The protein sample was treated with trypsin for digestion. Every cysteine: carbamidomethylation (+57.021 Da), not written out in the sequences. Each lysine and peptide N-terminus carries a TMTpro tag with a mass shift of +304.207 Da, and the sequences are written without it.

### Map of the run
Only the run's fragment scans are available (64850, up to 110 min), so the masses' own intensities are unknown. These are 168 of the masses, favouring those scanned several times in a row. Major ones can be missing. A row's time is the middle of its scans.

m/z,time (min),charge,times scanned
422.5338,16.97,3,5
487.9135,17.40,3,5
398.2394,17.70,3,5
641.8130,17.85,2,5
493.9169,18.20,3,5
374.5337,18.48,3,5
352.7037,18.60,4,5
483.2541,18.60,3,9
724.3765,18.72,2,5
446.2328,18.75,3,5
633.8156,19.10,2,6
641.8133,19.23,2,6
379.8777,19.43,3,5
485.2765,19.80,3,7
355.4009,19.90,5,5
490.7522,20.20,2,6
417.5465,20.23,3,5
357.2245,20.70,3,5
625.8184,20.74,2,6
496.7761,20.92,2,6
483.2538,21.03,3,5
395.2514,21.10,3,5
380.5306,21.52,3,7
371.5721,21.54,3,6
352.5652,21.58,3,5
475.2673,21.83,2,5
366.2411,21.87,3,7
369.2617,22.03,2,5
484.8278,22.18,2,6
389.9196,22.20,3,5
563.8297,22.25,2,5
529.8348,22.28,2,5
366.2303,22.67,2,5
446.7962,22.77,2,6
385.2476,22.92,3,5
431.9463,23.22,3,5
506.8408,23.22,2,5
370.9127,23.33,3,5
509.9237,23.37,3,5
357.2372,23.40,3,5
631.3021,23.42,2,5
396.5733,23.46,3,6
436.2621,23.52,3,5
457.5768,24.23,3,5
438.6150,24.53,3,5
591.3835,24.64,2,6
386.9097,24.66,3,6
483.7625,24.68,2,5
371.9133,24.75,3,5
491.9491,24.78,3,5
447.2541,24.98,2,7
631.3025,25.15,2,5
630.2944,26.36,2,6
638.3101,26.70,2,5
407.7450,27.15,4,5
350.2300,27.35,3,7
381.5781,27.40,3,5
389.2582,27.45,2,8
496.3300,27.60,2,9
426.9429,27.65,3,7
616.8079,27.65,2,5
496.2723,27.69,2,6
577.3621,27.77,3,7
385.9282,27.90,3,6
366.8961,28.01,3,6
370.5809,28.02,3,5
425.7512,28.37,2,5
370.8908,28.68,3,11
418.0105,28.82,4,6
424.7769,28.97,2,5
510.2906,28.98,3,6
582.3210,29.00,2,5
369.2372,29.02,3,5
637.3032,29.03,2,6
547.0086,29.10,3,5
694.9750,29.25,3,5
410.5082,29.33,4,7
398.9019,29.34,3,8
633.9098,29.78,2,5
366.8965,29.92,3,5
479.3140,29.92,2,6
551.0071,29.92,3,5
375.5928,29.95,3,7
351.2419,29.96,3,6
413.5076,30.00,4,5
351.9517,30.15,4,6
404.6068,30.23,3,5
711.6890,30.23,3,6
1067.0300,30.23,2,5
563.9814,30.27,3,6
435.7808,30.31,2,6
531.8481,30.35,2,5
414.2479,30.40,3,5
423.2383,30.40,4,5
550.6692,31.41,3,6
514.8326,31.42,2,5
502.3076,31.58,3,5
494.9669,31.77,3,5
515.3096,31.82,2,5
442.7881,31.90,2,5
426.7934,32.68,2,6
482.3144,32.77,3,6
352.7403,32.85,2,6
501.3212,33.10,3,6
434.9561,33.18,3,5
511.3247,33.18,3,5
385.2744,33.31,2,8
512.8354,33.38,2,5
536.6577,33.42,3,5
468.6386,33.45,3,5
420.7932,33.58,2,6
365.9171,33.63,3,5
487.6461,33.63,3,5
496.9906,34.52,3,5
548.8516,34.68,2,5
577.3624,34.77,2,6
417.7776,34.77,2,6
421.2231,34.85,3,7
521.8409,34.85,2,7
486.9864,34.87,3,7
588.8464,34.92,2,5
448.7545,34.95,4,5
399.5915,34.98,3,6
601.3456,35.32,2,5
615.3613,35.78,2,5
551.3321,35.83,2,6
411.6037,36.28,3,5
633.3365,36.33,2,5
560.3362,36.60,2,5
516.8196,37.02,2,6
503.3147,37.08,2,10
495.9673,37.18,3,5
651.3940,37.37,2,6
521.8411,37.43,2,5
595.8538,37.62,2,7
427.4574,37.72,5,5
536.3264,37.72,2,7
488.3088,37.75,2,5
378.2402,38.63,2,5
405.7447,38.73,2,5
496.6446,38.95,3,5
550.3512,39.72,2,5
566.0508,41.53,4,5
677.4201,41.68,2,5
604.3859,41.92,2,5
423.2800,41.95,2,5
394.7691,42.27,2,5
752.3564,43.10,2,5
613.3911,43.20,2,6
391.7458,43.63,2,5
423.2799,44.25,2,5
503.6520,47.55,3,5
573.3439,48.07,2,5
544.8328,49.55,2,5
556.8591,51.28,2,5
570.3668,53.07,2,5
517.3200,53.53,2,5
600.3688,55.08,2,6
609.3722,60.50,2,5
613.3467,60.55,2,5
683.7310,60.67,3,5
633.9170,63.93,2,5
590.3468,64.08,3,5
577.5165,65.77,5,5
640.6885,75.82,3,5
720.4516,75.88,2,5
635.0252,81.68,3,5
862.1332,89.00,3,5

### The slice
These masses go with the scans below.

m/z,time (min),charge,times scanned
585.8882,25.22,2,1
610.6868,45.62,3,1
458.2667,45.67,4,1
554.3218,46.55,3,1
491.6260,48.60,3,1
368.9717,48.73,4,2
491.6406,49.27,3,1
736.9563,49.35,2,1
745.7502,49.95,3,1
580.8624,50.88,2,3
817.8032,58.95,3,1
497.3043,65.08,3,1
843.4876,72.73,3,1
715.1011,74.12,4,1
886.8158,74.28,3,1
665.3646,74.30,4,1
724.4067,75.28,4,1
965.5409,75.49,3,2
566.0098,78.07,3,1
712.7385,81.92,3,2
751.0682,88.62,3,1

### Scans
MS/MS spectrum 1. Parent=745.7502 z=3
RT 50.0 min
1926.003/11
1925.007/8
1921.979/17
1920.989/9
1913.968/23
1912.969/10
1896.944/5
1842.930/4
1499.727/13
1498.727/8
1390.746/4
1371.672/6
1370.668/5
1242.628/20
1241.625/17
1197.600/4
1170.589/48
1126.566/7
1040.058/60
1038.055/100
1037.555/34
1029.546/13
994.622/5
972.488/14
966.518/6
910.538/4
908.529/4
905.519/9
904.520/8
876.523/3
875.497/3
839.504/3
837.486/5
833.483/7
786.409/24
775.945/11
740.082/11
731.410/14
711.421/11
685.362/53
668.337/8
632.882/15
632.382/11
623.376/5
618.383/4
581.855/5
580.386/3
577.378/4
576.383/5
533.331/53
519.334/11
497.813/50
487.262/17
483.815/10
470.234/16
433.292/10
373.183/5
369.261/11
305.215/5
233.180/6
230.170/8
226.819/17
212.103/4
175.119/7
Putative peptide: KQEAPTWTPTPNTR (near certain)
Ion assignments:
175.119: y(1)
487.262: y(4)
685.362: y(6)
786.409: y(7)
972.488: y(8)
1170.589: y(10)
1241.625: y(11)
1370.668: y(12)
1498.727: y(13)
369.261: b(1)²⁺
433.292: b(2)²⁺
994.622: b(3)
497.813: b(3)²⁺
533.331: b(4)²⁺
581.855: b(5)²⁺
632.382: b(6)²⁺
775.945: b(8)²⁺
373.183: y(3)-NH3
470.234: y(4)-NH3
668.337: y(6)-NH3
623.376: b(6)-H2O²⁺
740.082: parent-NH3³⁺
212.103: internal PN
305.215: tag ion
632.882: b(6)²⁺ iso1
1242.628: y(11) iso1
1371.672: y(12) iso1
1499.727: y(13) iso1

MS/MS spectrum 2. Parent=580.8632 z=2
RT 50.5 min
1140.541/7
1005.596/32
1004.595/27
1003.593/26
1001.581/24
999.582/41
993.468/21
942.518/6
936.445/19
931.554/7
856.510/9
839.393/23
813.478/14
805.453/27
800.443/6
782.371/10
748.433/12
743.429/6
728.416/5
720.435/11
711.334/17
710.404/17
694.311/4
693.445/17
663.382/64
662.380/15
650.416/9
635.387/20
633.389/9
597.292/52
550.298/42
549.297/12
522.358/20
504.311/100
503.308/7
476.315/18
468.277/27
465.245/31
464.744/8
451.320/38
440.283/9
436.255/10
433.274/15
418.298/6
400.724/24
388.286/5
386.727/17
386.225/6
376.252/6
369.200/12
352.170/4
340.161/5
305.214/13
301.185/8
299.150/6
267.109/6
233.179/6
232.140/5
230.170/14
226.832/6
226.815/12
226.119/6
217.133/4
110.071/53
Putative peptide: no confident match
Several fragments fit a peptide of similar m/z: AGAPFGPGANPMHGR, 3+, precursor 580.97. Ions: y(2) 232.140, y(3) 369.200, b(2) 433.274, b(3) 504.311, y(5) 597.292, y(6) 711.334, b(5) 748.433, y(7) 782.371, b(6) 805.453, y(8) 839.393, y(9) 936.445, y(10) 993.468, y(11) 1140.541

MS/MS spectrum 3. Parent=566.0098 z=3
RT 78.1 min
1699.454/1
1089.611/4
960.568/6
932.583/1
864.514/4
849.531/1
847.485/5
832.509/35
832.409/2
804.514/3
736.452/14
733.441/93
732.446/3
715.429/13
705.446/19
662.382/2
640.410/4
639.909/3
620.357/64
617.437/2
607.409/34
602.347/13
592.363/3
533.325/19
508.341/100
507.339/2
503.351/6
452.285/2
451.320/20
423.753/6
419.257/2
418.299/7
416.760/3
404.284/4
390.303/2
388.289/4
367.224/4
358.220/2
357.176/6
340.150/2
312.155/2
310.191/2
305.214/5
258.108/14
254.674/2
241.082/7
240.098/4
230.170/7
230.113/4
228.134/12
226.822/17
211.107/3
Putative peptide: LDSIVQEVGK (near certain)
Ion assignments:
451.320: y(1)
508.341: y(2)
254.674: y(2)²⁺
607.409: y(3)
736.452: y(4)
864.514: y(5)
418.299: b(1)
533.325: b(2)
620.357: b(3)
733.441: b(4)
832.509: b(5)
960.568: b(6)
1089.611: b(7)
847.485: y(5)-NH3
423.753: y(5)-H2O²⁺
602.347: b(3)-H2O
715.429: b(4)-H2O
390.303: a(1)
592.363: a(3)
705.446: a(4)
804.514: a(5)
228.134: internal VQ
230.113: internal QE-CO
240.098: internal QE-H2O
258.108: internal QE
357.176: internal VQE
305.214: tag ion

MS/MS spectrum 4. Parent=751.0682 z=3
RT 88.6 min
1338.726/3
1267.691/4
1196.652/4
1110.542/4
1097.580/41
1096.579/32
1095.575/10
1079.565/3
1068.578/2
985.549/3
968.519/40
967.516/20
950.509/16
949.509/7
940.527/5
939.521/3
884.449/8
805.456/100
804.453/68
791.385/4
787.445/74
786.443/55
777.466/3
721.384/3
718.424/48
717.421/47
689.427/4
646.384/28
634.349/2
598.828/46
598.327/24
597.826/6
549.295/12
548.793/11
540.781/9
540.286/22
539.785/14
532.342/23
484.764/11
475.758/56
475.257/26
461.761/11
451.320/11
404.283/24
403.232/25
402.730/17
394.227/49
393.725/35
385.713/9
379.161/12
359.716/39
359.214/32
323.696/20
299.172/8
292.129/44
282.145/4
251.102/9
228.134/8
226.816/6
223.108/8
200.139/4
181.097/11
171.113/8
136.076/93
Putative peptide: WETYPEYVEWLK (toss-up)
Ion assignments:
451.320: y(1)
721.384: b(3)
884.449: b(4)
1110.542: b(6)
136.076: immonium Y

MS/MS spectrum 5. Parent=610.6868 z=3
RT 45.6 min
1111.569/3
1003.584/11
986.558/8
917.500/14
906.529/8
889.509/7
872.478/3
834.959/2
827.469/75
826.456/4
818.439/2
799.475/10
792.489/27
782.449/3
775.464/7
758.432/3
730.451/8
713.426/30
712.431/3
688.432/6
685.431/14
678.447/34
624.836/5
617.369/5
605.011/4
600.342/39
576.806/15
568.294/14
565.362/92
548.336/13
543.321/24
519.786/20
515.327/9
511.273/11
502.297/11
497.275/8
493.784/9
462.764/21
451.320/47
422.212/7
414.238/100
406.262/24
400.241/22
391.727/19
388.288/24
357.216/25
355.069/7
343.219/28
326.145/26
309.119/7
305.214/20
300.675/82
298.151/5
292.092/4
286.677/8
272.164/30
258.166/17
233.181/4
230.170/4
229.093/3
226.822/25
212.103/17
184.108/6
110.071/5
Putative peptide: THGLNPNNLNK (near certain)
Ion assignments:
451.320: y(1)
565.362: y(2)
678.447: y(3)
792.489: y(4)
906.529: y(5)
1003.584: y(6)
502.297: y(6)²⁺
406.262: b(1)
543.321: b(2)
272.164: b(2)²⁺
600.342: b(3)
300.675: b(3)²⁺
713.426: b(4)
357.216: b(4)²⁺
827.469: b(5)
414.238: b(5)²⁺
462.764: b(6)²⁺
519.786: b(7)²⁺
576.806: b(8)²⁺
548.336: y(2)-NH3
775.464: y(4)-NH3
889.509: y(5)-NH3
986.558: y(6)-NH3
493.784: y(6)-NH3²⁺
511.273: b(7)-NH3²⁺
568.294: b(8)-NH3²⁺
624.836: b(9)-NH3²⁺
515.327: a(2)
685.431: a(4)
799.475: a(5)
605.011: parent-NH3³⁺
184.108: internal NP-CO
212.103: internal NP
229.093: internal NN
326.145: internal NPN
422.212: internal HGLN
110.071: immonium H
305.214: tag ion

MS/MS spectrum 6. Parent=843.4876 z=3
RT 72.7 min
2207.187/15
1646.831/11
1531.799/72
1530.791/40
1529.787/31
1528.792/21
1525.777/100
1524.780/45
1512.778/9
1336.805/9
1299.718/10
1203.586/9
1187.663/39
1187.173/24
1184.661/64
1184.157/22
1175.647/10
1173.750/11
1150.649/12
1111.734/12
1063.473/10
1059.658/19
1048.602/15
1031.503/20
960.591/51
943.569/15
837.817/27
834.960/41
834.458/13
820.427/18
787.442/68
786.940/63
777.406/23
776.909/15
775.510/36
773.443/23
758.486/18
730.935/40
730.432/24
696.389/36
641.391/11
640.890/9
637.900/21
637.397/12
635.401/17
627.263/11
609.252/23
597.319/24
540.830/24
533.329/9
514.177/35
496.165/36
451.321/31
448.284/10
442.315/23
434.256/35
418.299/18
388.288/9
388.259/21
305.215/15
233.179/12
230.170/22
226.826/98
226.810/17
Putative peptide: EYVYGDTATLLDKK (near certain)
Ion assignments:
451.321: y(1)
442.315: y(2)²⁺
1111.734: y(4)
434.256: b(1)
597.319: b(2)
696.389: b(3)
1031.503: b(6)
1203.586: b(8)
1530.791: b(11)
1512.778: b(11)-H2O
837.817: parent-NH3³⁺
305.215: tag ion
1531.799: b(11) iso1

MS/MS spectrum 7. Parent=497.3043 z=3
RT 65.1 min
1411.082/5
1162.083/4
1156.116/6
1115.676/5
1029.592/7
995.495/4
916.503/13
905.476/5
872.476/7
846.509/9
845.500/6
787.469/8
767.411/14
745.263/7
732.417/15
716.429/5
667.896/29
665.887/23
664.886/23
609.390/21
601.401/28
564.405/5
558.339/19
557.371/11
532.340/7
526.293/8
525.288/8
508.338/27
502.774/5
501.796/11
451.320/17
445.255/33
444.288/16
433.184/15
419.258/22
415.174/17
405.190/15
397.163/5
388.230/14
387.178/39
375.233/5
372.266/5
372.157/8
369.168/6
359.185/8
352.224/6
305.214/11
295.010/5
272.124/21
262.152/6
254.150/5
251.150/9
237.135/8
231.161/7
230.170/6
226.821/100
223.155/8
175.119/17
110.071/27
Putative peptide: RIEADLLLSR (near certain)
Ion assignments:
175.119: y(1)
262.152: y(2)
375.233: y(3)
601.401: y(5)
716.429: y(6)
787.469: y(7)
916.503: y(8)
1029.592: y(9)
231.161: b(1)²⁺
352.224: b(3)²⁺
445.255: b(5)²⁺
501.796: b(6)²⁺
1115.676: b(7)
558.339: b(7)²⁺
557.371: b(2)-NH3
872.476: b(5)-NH3
305.214: tag ion
Probably mixed in: NLAELHIGQPVVHLEHGVGR, 5+, precursor 496.68. Ions: y(4) 388.230, y(5) 525.288, b(2) 532.340, b(4) 732.417, y(7) 767.411, b(5) 845.500

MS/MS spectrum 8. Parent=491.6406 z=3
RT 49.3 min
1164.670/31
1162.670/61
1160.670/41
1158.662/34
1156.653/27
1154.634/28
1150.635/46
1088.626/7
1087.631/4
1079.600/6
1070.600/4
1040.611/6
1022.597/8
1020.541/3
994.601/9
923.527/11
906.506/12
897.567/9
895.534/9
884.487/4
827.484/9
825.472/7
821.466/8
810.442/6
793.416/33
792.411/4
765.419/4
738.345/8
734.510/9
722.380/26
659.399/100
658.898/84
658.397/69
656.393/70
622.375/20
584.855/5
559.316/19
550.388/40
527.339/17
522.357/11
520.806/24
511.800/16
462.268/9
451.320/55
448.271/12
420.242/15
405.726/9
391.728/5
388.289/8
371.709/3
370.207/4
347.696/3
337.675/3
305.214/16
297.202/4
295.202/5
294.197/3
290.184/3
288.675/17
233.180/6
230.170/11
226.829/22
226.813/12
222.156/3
Putative peptide: DRYAIVK (near certain)
Ion assignments:
451.320: y(1)
550.388: y(2)
734.510: y(4)
897.567: y(5)
527.339: y(6)²⁺
420.242: b(1)
288.675: b(2)²⁺
370.207: b(3)²⁺
810.442: b(4)
405.726: b(4)²⁺
923.527: b(5)
462.268: b(5)²⁺
1022.597: b(6)
511.800: b(6)²⁺
559.316: b(2)-NH3
722.380: b(3)-NH3
793.416: b(4)-NH3
906.506: b(5)-NH3
895.534: a(5)
994.601: a(6)
305.214: tag ion

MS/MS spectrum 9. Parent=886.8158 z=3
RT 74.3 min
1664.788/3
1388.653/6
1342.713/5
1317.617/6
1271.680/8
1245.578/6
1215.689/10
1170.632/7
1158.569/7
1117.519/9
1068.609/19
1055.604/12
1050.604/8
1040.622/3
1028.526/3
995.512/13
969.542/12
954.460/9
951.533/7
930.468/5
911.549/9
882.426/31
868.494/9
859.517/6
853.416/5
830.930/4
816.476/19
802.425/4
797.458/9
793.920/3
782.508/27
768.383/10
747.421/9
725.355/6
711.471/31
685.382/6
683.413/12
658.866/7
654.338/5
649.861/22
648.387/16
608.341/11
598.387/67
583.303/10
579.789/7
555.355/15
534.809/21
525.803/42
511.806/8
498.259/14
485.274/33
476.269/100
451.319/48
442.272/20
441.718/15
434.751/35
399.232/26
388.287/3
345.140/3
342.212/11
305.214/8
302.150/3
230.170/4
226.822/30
Putative peptide: HIQNATVFTATDGSEALFK (near certain)
Ion assignments:
451.319: y(1)
598.387: y(2)
711.471: y(3)
782.508: y(4)
911.549: y(5)
1055.604: y(7)
1170.632: y(8)
1271.680: y(9)
1342.713: y(10)
442.272: b(1)
555.355: b(2)
683.413: b(3)
342.212: b(3)²⁺
797.458: b(4)
399.232: b(4)²⁺
868.494: b(5)
434.751: b(5)²⁺
969.542: b(6)
485.274: b(6)²⁺
1068.609: b(7)
534.809: b(7)²⁺
1215.689: b(8)
608.341: b(8)²⁺
658.866: b(9)²⁺
802.425: b(12)²⁺
830.930: b(13)²⁺
951.533: b(6)-H2O
476.269: b(6)-H2O²⁺
1050.604: b(7)-H2O
525.803: b(7)-H2O²⁺
649.861: b(9)-H2O²⁺
685.382: b(10)-H2O²⁺
1040.622: a(7)
345.140: internal ATDG
305.214: tag ion
Probably mixed in: YDANNIYLAAQYTQTYNATR, 3+, precursor 886.77. Ions: b(2) 583.303, b(3) 654.338, y(6) 725.355, b(4) 768.383, y(7) 853.416, b(5) 882.426, y(8) 954.460, b(6) 995.512, y(9) 1117.519, b(7) 1158.569, y(10) 1245.578

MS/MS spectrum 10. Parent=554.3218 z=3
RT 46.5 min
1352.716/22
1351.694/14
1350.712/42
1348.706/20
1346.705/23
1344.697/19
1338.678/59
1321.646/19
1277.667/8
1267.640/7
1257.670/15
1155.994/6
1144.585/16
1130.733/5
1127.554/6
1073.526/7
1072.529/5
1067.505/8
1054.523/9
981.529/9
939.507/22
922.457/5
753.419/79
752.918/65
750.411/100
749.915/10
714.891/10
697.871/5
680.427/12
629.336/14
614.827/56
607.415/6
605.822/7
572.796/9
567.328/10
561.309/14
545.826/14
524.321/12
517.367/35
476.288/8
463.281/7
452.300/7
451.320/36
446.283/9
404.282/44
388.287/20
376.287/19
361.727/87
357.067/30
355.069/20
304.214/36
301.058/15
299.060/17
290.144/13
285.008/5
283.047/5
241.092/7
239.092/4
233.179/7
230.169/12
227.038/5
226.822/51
Putative peptide: VIYGSDDRK (near certain)
Ion assignments:
451.320: y(1)
607.415: y(2)
304.214: y(2)²⁺
361.727: y(3)²⁺
981.529: y(6)
1144.585: y(7)
572.796: y(7)²⁺
1257.670: y(8)
629.336: y(8)²⁺
404.282: b(1)
517.367: b(2)
680.427: b(3)
939.507: b(6)
1054.523: b(7)
605.822: b(8)²⁺
1127.554: y(7)-NH3
376.287: a(1)

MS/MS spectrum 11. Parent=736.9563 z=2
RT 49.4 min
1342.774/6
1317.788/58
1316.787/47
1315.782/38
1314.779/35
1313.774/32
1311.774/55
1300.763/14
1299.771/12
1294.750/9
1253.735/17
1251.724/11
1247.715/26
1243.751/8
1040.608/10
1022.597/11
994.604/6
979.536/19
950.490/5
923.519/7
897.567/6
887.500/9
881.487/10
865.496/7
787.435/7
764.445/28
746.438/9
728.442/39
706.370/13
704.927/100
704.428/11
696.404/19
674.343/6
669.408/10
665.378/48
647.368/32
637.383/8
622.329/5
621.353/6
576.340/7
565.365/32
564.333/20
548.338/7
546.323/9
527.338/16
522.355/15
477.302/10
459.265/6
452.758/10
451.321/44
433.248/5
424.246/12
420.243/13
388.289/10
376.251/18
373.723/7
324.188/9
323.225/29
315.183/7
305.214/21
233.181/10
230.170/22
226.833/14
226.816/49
The same neutral mass as scan 8, in a different charge state and at about the same time. The peaks in common include scan 8's b(1), b(5), b(6), y(1), y(5) and y(6)²⁺.
Putative peptide: DRYAIVK (very likely)
Ion assignments:
451.321: y(1)
897.567: y(5)
527.338: y(6)²⁺
420.243: b(1)
576.340: b(2)
923.519: b(5)
1022.597: b(6)
548.338: a(2)
728.442: parent-NH3²⁺
305.214: tag ion

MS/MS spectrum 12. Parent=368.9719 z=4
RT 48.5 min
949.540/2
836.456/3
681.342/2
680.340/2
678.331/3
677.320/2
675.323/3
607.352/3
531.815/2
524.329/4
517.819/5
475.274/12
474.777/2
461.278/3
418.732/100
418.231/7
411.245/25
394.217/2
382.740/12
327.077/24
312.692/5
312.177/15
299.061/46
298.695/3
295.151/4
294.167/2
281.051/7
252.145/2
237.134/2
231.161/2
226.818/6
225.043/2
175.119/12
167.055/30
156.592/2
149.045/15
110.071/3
Putative peptide: RYPDLIVHR (near certain)
Ion assignments:
175.119: y(1)
312.177: y(2)
156.592: y(2)²⁺
411.245: y(3)
524.329: y(4)
231.161: b(1)²⁺
312.692: b(2)²⁺
836.456: b(4)
418.732: b(4)²⁺
949.540: b(5)
475.274: b(5)²⁺
531.815: b(6)²⁺
294.167: y(2)-H2O
295.151: y(2)-NH3
394.217: y(3)-NH3
607.352: b(2)-NH3
237.134: internal VH
110.071: immonium H

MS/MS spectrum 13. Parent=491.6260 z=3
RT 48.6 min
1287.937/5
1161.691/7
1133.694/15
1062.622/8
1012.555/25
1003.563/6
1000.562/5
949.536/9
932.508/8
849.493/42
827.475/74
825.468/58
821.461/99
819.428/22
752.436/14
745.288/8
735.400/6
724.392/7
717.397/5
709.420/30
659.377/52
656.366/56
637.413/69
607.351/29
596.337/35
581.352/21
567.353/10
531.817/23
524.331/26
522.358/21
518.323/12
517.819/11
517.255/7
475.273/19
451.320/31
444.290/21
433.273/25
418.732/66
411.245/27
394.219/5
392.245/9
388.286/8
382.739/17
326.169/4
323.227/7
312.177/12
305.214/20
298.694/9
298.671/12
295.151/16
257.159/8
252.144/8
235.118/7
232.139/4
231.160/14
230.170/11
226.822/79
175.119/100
The same neutral mass as scan 12, in a different charge state and at about the same time. Shared peaks include that scan's b(4)²⁺, b(5), b(5)²⁺, b(6)²⁺, y(1), y(2), y(3) and y(4).
Putative peptide: RYPDLIVHR (near certain)
Ion assignments:
175.119: y(1)
312.177: y(2)
411.245: y(3)
524.331: y(4)
637.413: y(5)
752.436: y(6)
849.493: y(7)
1012.555: y(8)
231.160: b(1)²⁺
418.732: b(4)²⁺
949.536: b(5)
475.273: b(5)²⁺
1062.622: b(6)
531.817: b(6)²⁺
1161.691: b(7)
581.352: b(7)²⁺
295.151: y(2)-NH3
394.219: y(3)-NH3
607.351: b(2)-NH3
819.428: b(4)-NH3
932.508: b(5)-NH3
1133.694: a(7)
326.169: internal PDL
305.214: tag ion

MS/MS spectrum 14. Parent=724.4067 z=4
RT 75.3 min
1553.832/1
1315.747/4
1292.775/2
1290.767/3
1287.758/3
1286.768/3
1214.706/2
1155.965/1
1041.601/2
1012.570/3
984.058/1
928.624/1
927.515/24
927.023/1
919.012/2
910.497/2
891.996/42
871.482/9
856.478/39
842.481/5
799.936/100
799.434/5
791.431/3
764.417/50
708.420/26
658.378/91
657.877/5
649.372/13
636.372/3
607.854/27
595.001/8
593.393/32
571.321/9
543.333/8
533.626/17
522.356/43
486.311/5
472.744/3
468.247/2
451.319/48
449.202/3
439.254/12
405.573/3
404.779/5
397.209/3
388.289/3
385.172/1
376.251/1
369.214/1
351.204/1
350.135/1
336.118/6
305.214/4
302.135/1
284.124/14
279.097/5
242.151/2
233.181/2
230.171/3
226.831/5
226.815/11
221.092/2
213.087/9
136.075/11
Putative peptide: AKYNETPDALAALGYDAAK (near certain)
Ion assignments:
451.319: y(1)
522.356: y(2)
593.393: y(3)
708.420: y(4)
871.482: y(5)
376.251: b(1)
404.779: b(2)²⁺
486.311: b(3)²⁺
543.333: b(4)²⁺
1214.706: b(5)
607.854: b(5)²⁺
1315.747: b(6)
658.378: b(6)²⁺
764.417: b(8)²⁺
799.936: b(9)²⁺
856.478: b(10)²⁺
891.996: b(11)²⁺
927.515: b(12)²⁺
984.058: b(13)²⁺
1012.570: b(14)²⁺
910.497: y(6)-H2O
649.372: b(6)-H2O²⁺
1287.758: a(6)
213.087: internal PD
221.092: internal GY
242.151: internal ALG
279.097: internal YD
284.124: internal PDA
336.118: internal GYD
350.135: internal YDA
385.172: internal TPDA
397.209: internal PDAL
449.202: internal LGYD
468.247: internal PDALA
136.075: immonium Y
305.214: tag ion

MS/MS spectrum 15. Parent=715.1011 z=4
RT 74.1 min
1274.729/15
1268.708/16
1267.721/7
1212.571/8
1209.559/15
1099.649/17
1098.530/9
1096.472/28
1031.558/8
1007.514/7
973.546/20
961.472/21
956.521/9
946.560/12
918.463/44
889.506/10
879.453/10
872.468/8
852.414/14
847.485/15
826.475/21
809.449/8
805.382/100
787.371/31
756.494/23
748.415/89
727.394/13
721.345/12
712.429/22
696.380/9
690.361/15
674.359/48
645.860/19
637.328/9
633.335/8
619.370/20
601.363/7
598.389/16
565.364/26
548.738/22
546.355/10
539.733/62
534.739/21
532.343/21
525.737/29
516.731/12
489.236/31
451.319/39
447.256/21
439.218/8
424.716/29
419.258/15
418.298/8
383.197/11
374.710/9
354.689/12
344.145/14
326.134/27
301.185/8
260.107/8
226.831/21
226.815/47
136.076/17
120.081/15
Putative peptide: NLSEMQFYVTQNHGTEPPFTGR (near certain)
Ion assignments:
674.359: y(6)
961.472: y(9)
1098.530: y(10)
1212.571: y(11)
721.345: y(13)²⁺
852.414: y(15)²⁺
419.258: b(1)
532.343: b(2)
619.370: b(3)
748.415: b(4)
879.453: b(5)
1007.514: b(6)
601.363: b(3)-H2O
120.081: immonium F
136.076: immonium Y

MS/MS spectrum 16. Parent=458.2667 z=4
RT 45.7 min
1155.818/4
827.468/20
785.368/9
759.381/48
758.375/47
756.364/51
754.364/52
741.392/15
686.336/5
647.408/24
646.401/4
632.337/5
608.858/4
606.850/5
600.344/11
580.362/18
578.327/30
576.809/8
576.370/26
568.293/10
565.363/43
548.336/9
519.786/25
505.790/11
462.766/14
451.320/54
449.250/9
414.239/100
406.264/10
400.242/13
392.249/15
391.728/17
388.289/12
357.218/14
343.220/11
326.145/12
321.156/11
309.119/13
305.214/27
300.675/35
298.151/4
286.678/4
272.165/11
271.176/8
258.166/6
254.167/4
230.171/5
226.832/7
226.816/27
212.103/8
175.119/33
The same neutral mass as scan 5, in a different charge state and at about the same time. Recurring here: scan 5's b(4)²⁺, b(5), b(5)²⁺, b(6)²⁺, b(7)²⁺, b(8)²⁺, y(1) and y(2).
Putative peptide: THGLNPNNLNK (near certain)
Ion assignments:
451.320: y(1)
565.363: y(2)
406.264: b(1)
272.165: b(2)²⁺
600.344: b(3)
300.675: b(3)²⁺
357.218: b(4)²⁺
827.468: b(5)
414.239: b(5)²⁺
462.766: b(6)²⁺
519.786: b(7)²⁺
576.809: b(8)²⁺
548.336: y(2)-NH3
568.293: b(8)-NH3²⁺
326.145: internal NPN
305.214: tag ion

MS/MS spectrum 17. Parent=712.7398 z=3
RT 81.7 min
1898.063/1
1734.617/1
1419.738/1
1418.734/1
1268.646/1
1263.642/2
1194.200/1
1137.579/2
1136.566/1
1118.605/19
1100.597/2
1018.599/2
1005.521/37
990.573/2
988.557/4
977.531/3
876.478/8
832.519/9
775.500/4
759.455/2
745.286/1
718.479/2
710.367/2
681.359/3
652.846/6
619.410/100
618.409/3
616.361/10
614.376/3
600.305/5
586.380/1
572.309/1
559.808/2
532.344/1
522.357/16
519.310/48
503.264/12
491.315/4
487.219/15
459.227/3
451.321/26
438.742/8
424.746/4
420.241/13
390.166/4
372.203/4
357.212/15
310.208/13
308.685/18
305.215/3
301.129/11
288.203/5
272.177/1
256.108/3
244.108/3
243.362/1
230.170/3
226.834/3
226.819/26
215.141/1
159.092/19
Putative peptide: GLGFVPENADPQRK (long shot)
Ion assignments:
451.321: y(1)
832.519: y(4)
1018.599: y(6)
532.344: b(3)
1118.605: b(8)
1100.597: b(8)-H2O
305.215: tag ion

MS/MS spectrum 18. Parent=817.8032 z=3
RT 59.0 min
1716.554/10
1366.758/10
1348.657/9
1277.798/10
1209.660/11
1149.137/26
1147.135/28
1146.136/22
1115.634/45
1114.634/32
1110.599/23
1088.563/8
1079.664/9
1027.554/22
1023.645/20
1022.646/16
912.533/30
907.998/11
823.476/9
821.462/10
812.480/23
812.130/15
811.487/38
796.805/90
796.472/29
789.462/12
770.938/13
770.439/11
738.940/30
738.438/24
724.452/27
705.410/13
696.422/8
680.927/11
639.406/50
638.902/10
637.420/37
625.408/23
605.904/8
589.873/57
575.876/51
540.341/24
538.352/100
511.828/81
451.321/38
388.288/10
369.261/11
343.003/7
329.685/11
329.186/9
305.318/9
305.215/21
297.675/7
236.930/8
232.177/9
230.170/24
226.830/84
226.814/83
Putative peptide: KGLDGVVM[Oxidation]DTSSVSK (near certain)
Ion assignments:
451.321: y(1)
538.352: y(2)
637.420: y(3)
724.452: y(4)
811.487: y(5)
912.533: y(6)
1027.554: y(7)
369.261: b(1)²⁺
1022.646: b(4)
511.828: b(4)²⁺
1079.664: b(5)
540.341: b(5)²⁺
589.873: b(6)²⁺
1277.798: b(7)
639.406: b(7)²⁺
770.439: b(9)²⁺
907.998: b(12)²⁺
1110.599: y(8)-CH4SO
1209.660: y(9)-CH4SO
796.472: parent-CH4SO³⁺
812.130: parent-NH3³⁺
305.215: tag ion
770.938: b(9)²⁺ iso1
1023.645: b(4) iso1

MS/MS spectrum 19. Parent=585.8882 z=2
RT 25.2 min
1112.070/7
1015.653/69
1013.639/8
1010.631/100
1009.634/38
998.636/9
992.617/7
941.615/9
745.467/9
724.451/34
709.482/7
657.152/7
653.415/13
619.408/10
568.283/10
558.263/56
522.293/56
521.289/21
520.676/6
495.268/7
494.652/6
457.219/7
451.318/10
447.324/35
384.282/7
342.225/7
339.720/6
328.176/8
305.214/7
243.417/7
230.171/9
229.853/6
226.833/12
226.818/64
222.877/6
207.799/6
Putative peptide: unidentified

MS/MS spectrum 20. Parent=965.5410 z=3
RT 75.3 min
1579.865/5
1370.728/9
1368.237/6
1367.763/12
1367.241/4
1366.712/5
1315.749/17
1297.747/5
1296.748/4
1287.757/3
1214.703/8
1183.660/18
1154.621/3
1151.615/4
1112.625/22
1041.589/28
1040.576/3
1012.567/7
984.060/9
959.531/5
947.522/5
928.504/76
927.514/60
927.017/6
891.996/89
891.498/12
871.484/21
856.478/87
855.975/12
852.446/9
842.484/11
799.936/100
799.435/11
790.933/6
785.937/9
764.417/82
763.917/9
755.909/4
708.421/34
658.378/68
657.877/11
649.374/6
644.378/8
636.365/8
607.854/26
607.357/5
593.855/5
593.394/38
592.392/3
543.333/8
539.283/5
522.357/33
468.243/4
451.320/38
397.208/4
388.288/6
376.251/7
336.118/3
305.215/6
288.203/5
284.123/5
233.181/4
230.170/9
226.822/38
The same neutral mass as scan 14, in a different charge state and at about the same time. The peaks in common include that scan's b(12)²⁺, b(13)²⁺, b(14)²⁺, y(1), y(2), y(3), y(4) and y(5).
Putative peptide: AKYNETPDALAALGYDAAK (near certain)
Ion assignments:
451.320: y(1)
522.357: y(2)
593.394: y(3)
708.421: y(4)
871.484: y(5)
928.504: y(6)
1041.589: y(7)
1112.625: y(8)
1183.660: y(9)
1296.748: y(10)
1579.865: y(13)
376.251: b(1)
543.333: b(4)²⁺
1214.703: b(5)
607.854: b(5)²⁺
1315.749: b(6)
658.378: b(6)²⁺
764.417: b(8)²⁺
799.936: b(9)²⁺
856.478: b(10)²⁺
891.996: b(11)²⁺
927.514: b(12)²⁺
984.060: b(13)²⁺
1012.567: b(14)²⁺
1151.615: b(16)²⁺
1297.747: b(6)-H2O
649.374: b(6)-H2O²⁺
755.909: b(8)-NH3²⁺
790.933: b(9)-H2O²⁺
1287.757: a(6)
959.531: parent-H2O³⁺
284.123: internal PDA
336.118: internal GYD
397.208: internal PDAL
468.243: internal PDALA
539.283: internal PDALAA
305.215: tag ion

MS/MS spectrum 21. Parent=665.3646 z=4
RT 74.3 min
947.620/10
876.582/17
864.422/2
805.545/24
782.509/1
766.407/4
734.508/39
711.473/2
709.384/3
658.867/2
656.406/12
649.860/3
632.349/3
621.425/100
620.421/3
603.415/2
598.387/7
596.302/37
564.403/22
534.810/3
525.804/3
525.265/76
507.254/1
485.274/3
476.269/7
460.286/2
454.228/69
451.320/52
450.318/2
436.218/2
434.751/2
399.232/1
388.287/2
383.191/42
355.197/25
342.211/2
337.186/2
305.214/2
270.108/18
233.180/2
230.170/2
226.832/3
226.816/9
The same neutral mass as scan 9, at another charge and at about the same time. Recurring here: scan 9's b(5)²⁺, b(6)²⁺, b(7)²⁺, b(9)²⁺, y(1), y(2), y(3) and y(4).
Putative peptide: HIQNATVFTATDGSEALFK (very likely)
Ion assignments:
451.320: y(1)
598.387: y(2)
711.473: y(3)
782.509: y(4)
342.211: b(3)²⁺
399.232: b(4)²⁺
434.751: b(5)²⁺
485.274: b(6)²⁺
534.810: b(7)²⁺
658.867: b(9)²⁺
476.269: b(6)-H2O²⁺
525.804: b(7)-H2O²⁺
649.860: b(9)-H2O²⁺
305.214: tag ion

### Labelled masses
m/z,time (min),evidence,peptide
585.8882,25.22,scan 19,no label
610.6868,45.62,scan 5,THGLNPNNLNK
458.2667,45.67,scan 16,THGLNPNNLNK
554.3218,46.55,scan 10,VIYGSDDRK
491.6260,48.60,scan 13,RYPDLIVHR
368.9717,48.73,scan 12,RYPDLIVHR
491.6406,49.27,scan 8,DRYAIVK
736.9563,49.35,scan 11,DRYAIVK
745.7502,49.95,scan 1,KQEAPTWTPTPNTR
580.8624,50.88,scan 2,no label
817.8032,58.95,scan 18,KGLDGVVM[Oxidation]DTSSVSK
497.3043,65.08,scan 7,RIEADLLLSR
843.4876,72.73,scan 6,EYVYGDTATLLDKK
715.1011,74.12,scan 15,NLSEMQFYVTQNHGTEPPFTGR
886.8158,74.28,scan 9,HIQNATVFTATDGSEALFK
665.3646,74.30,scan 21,HIQNATVFTATDGSEALFK
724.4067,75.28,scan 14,AKYNETPDALAALGYDAAK
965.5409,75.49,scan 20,AKYNETPDALAALGYDAAK
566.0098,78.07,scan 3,LDSIVQEVGK
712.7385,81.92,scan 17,GLGFVPENADPQRK (only a guess)
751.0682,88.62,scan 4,WETYPEYVEWLK (uncertain)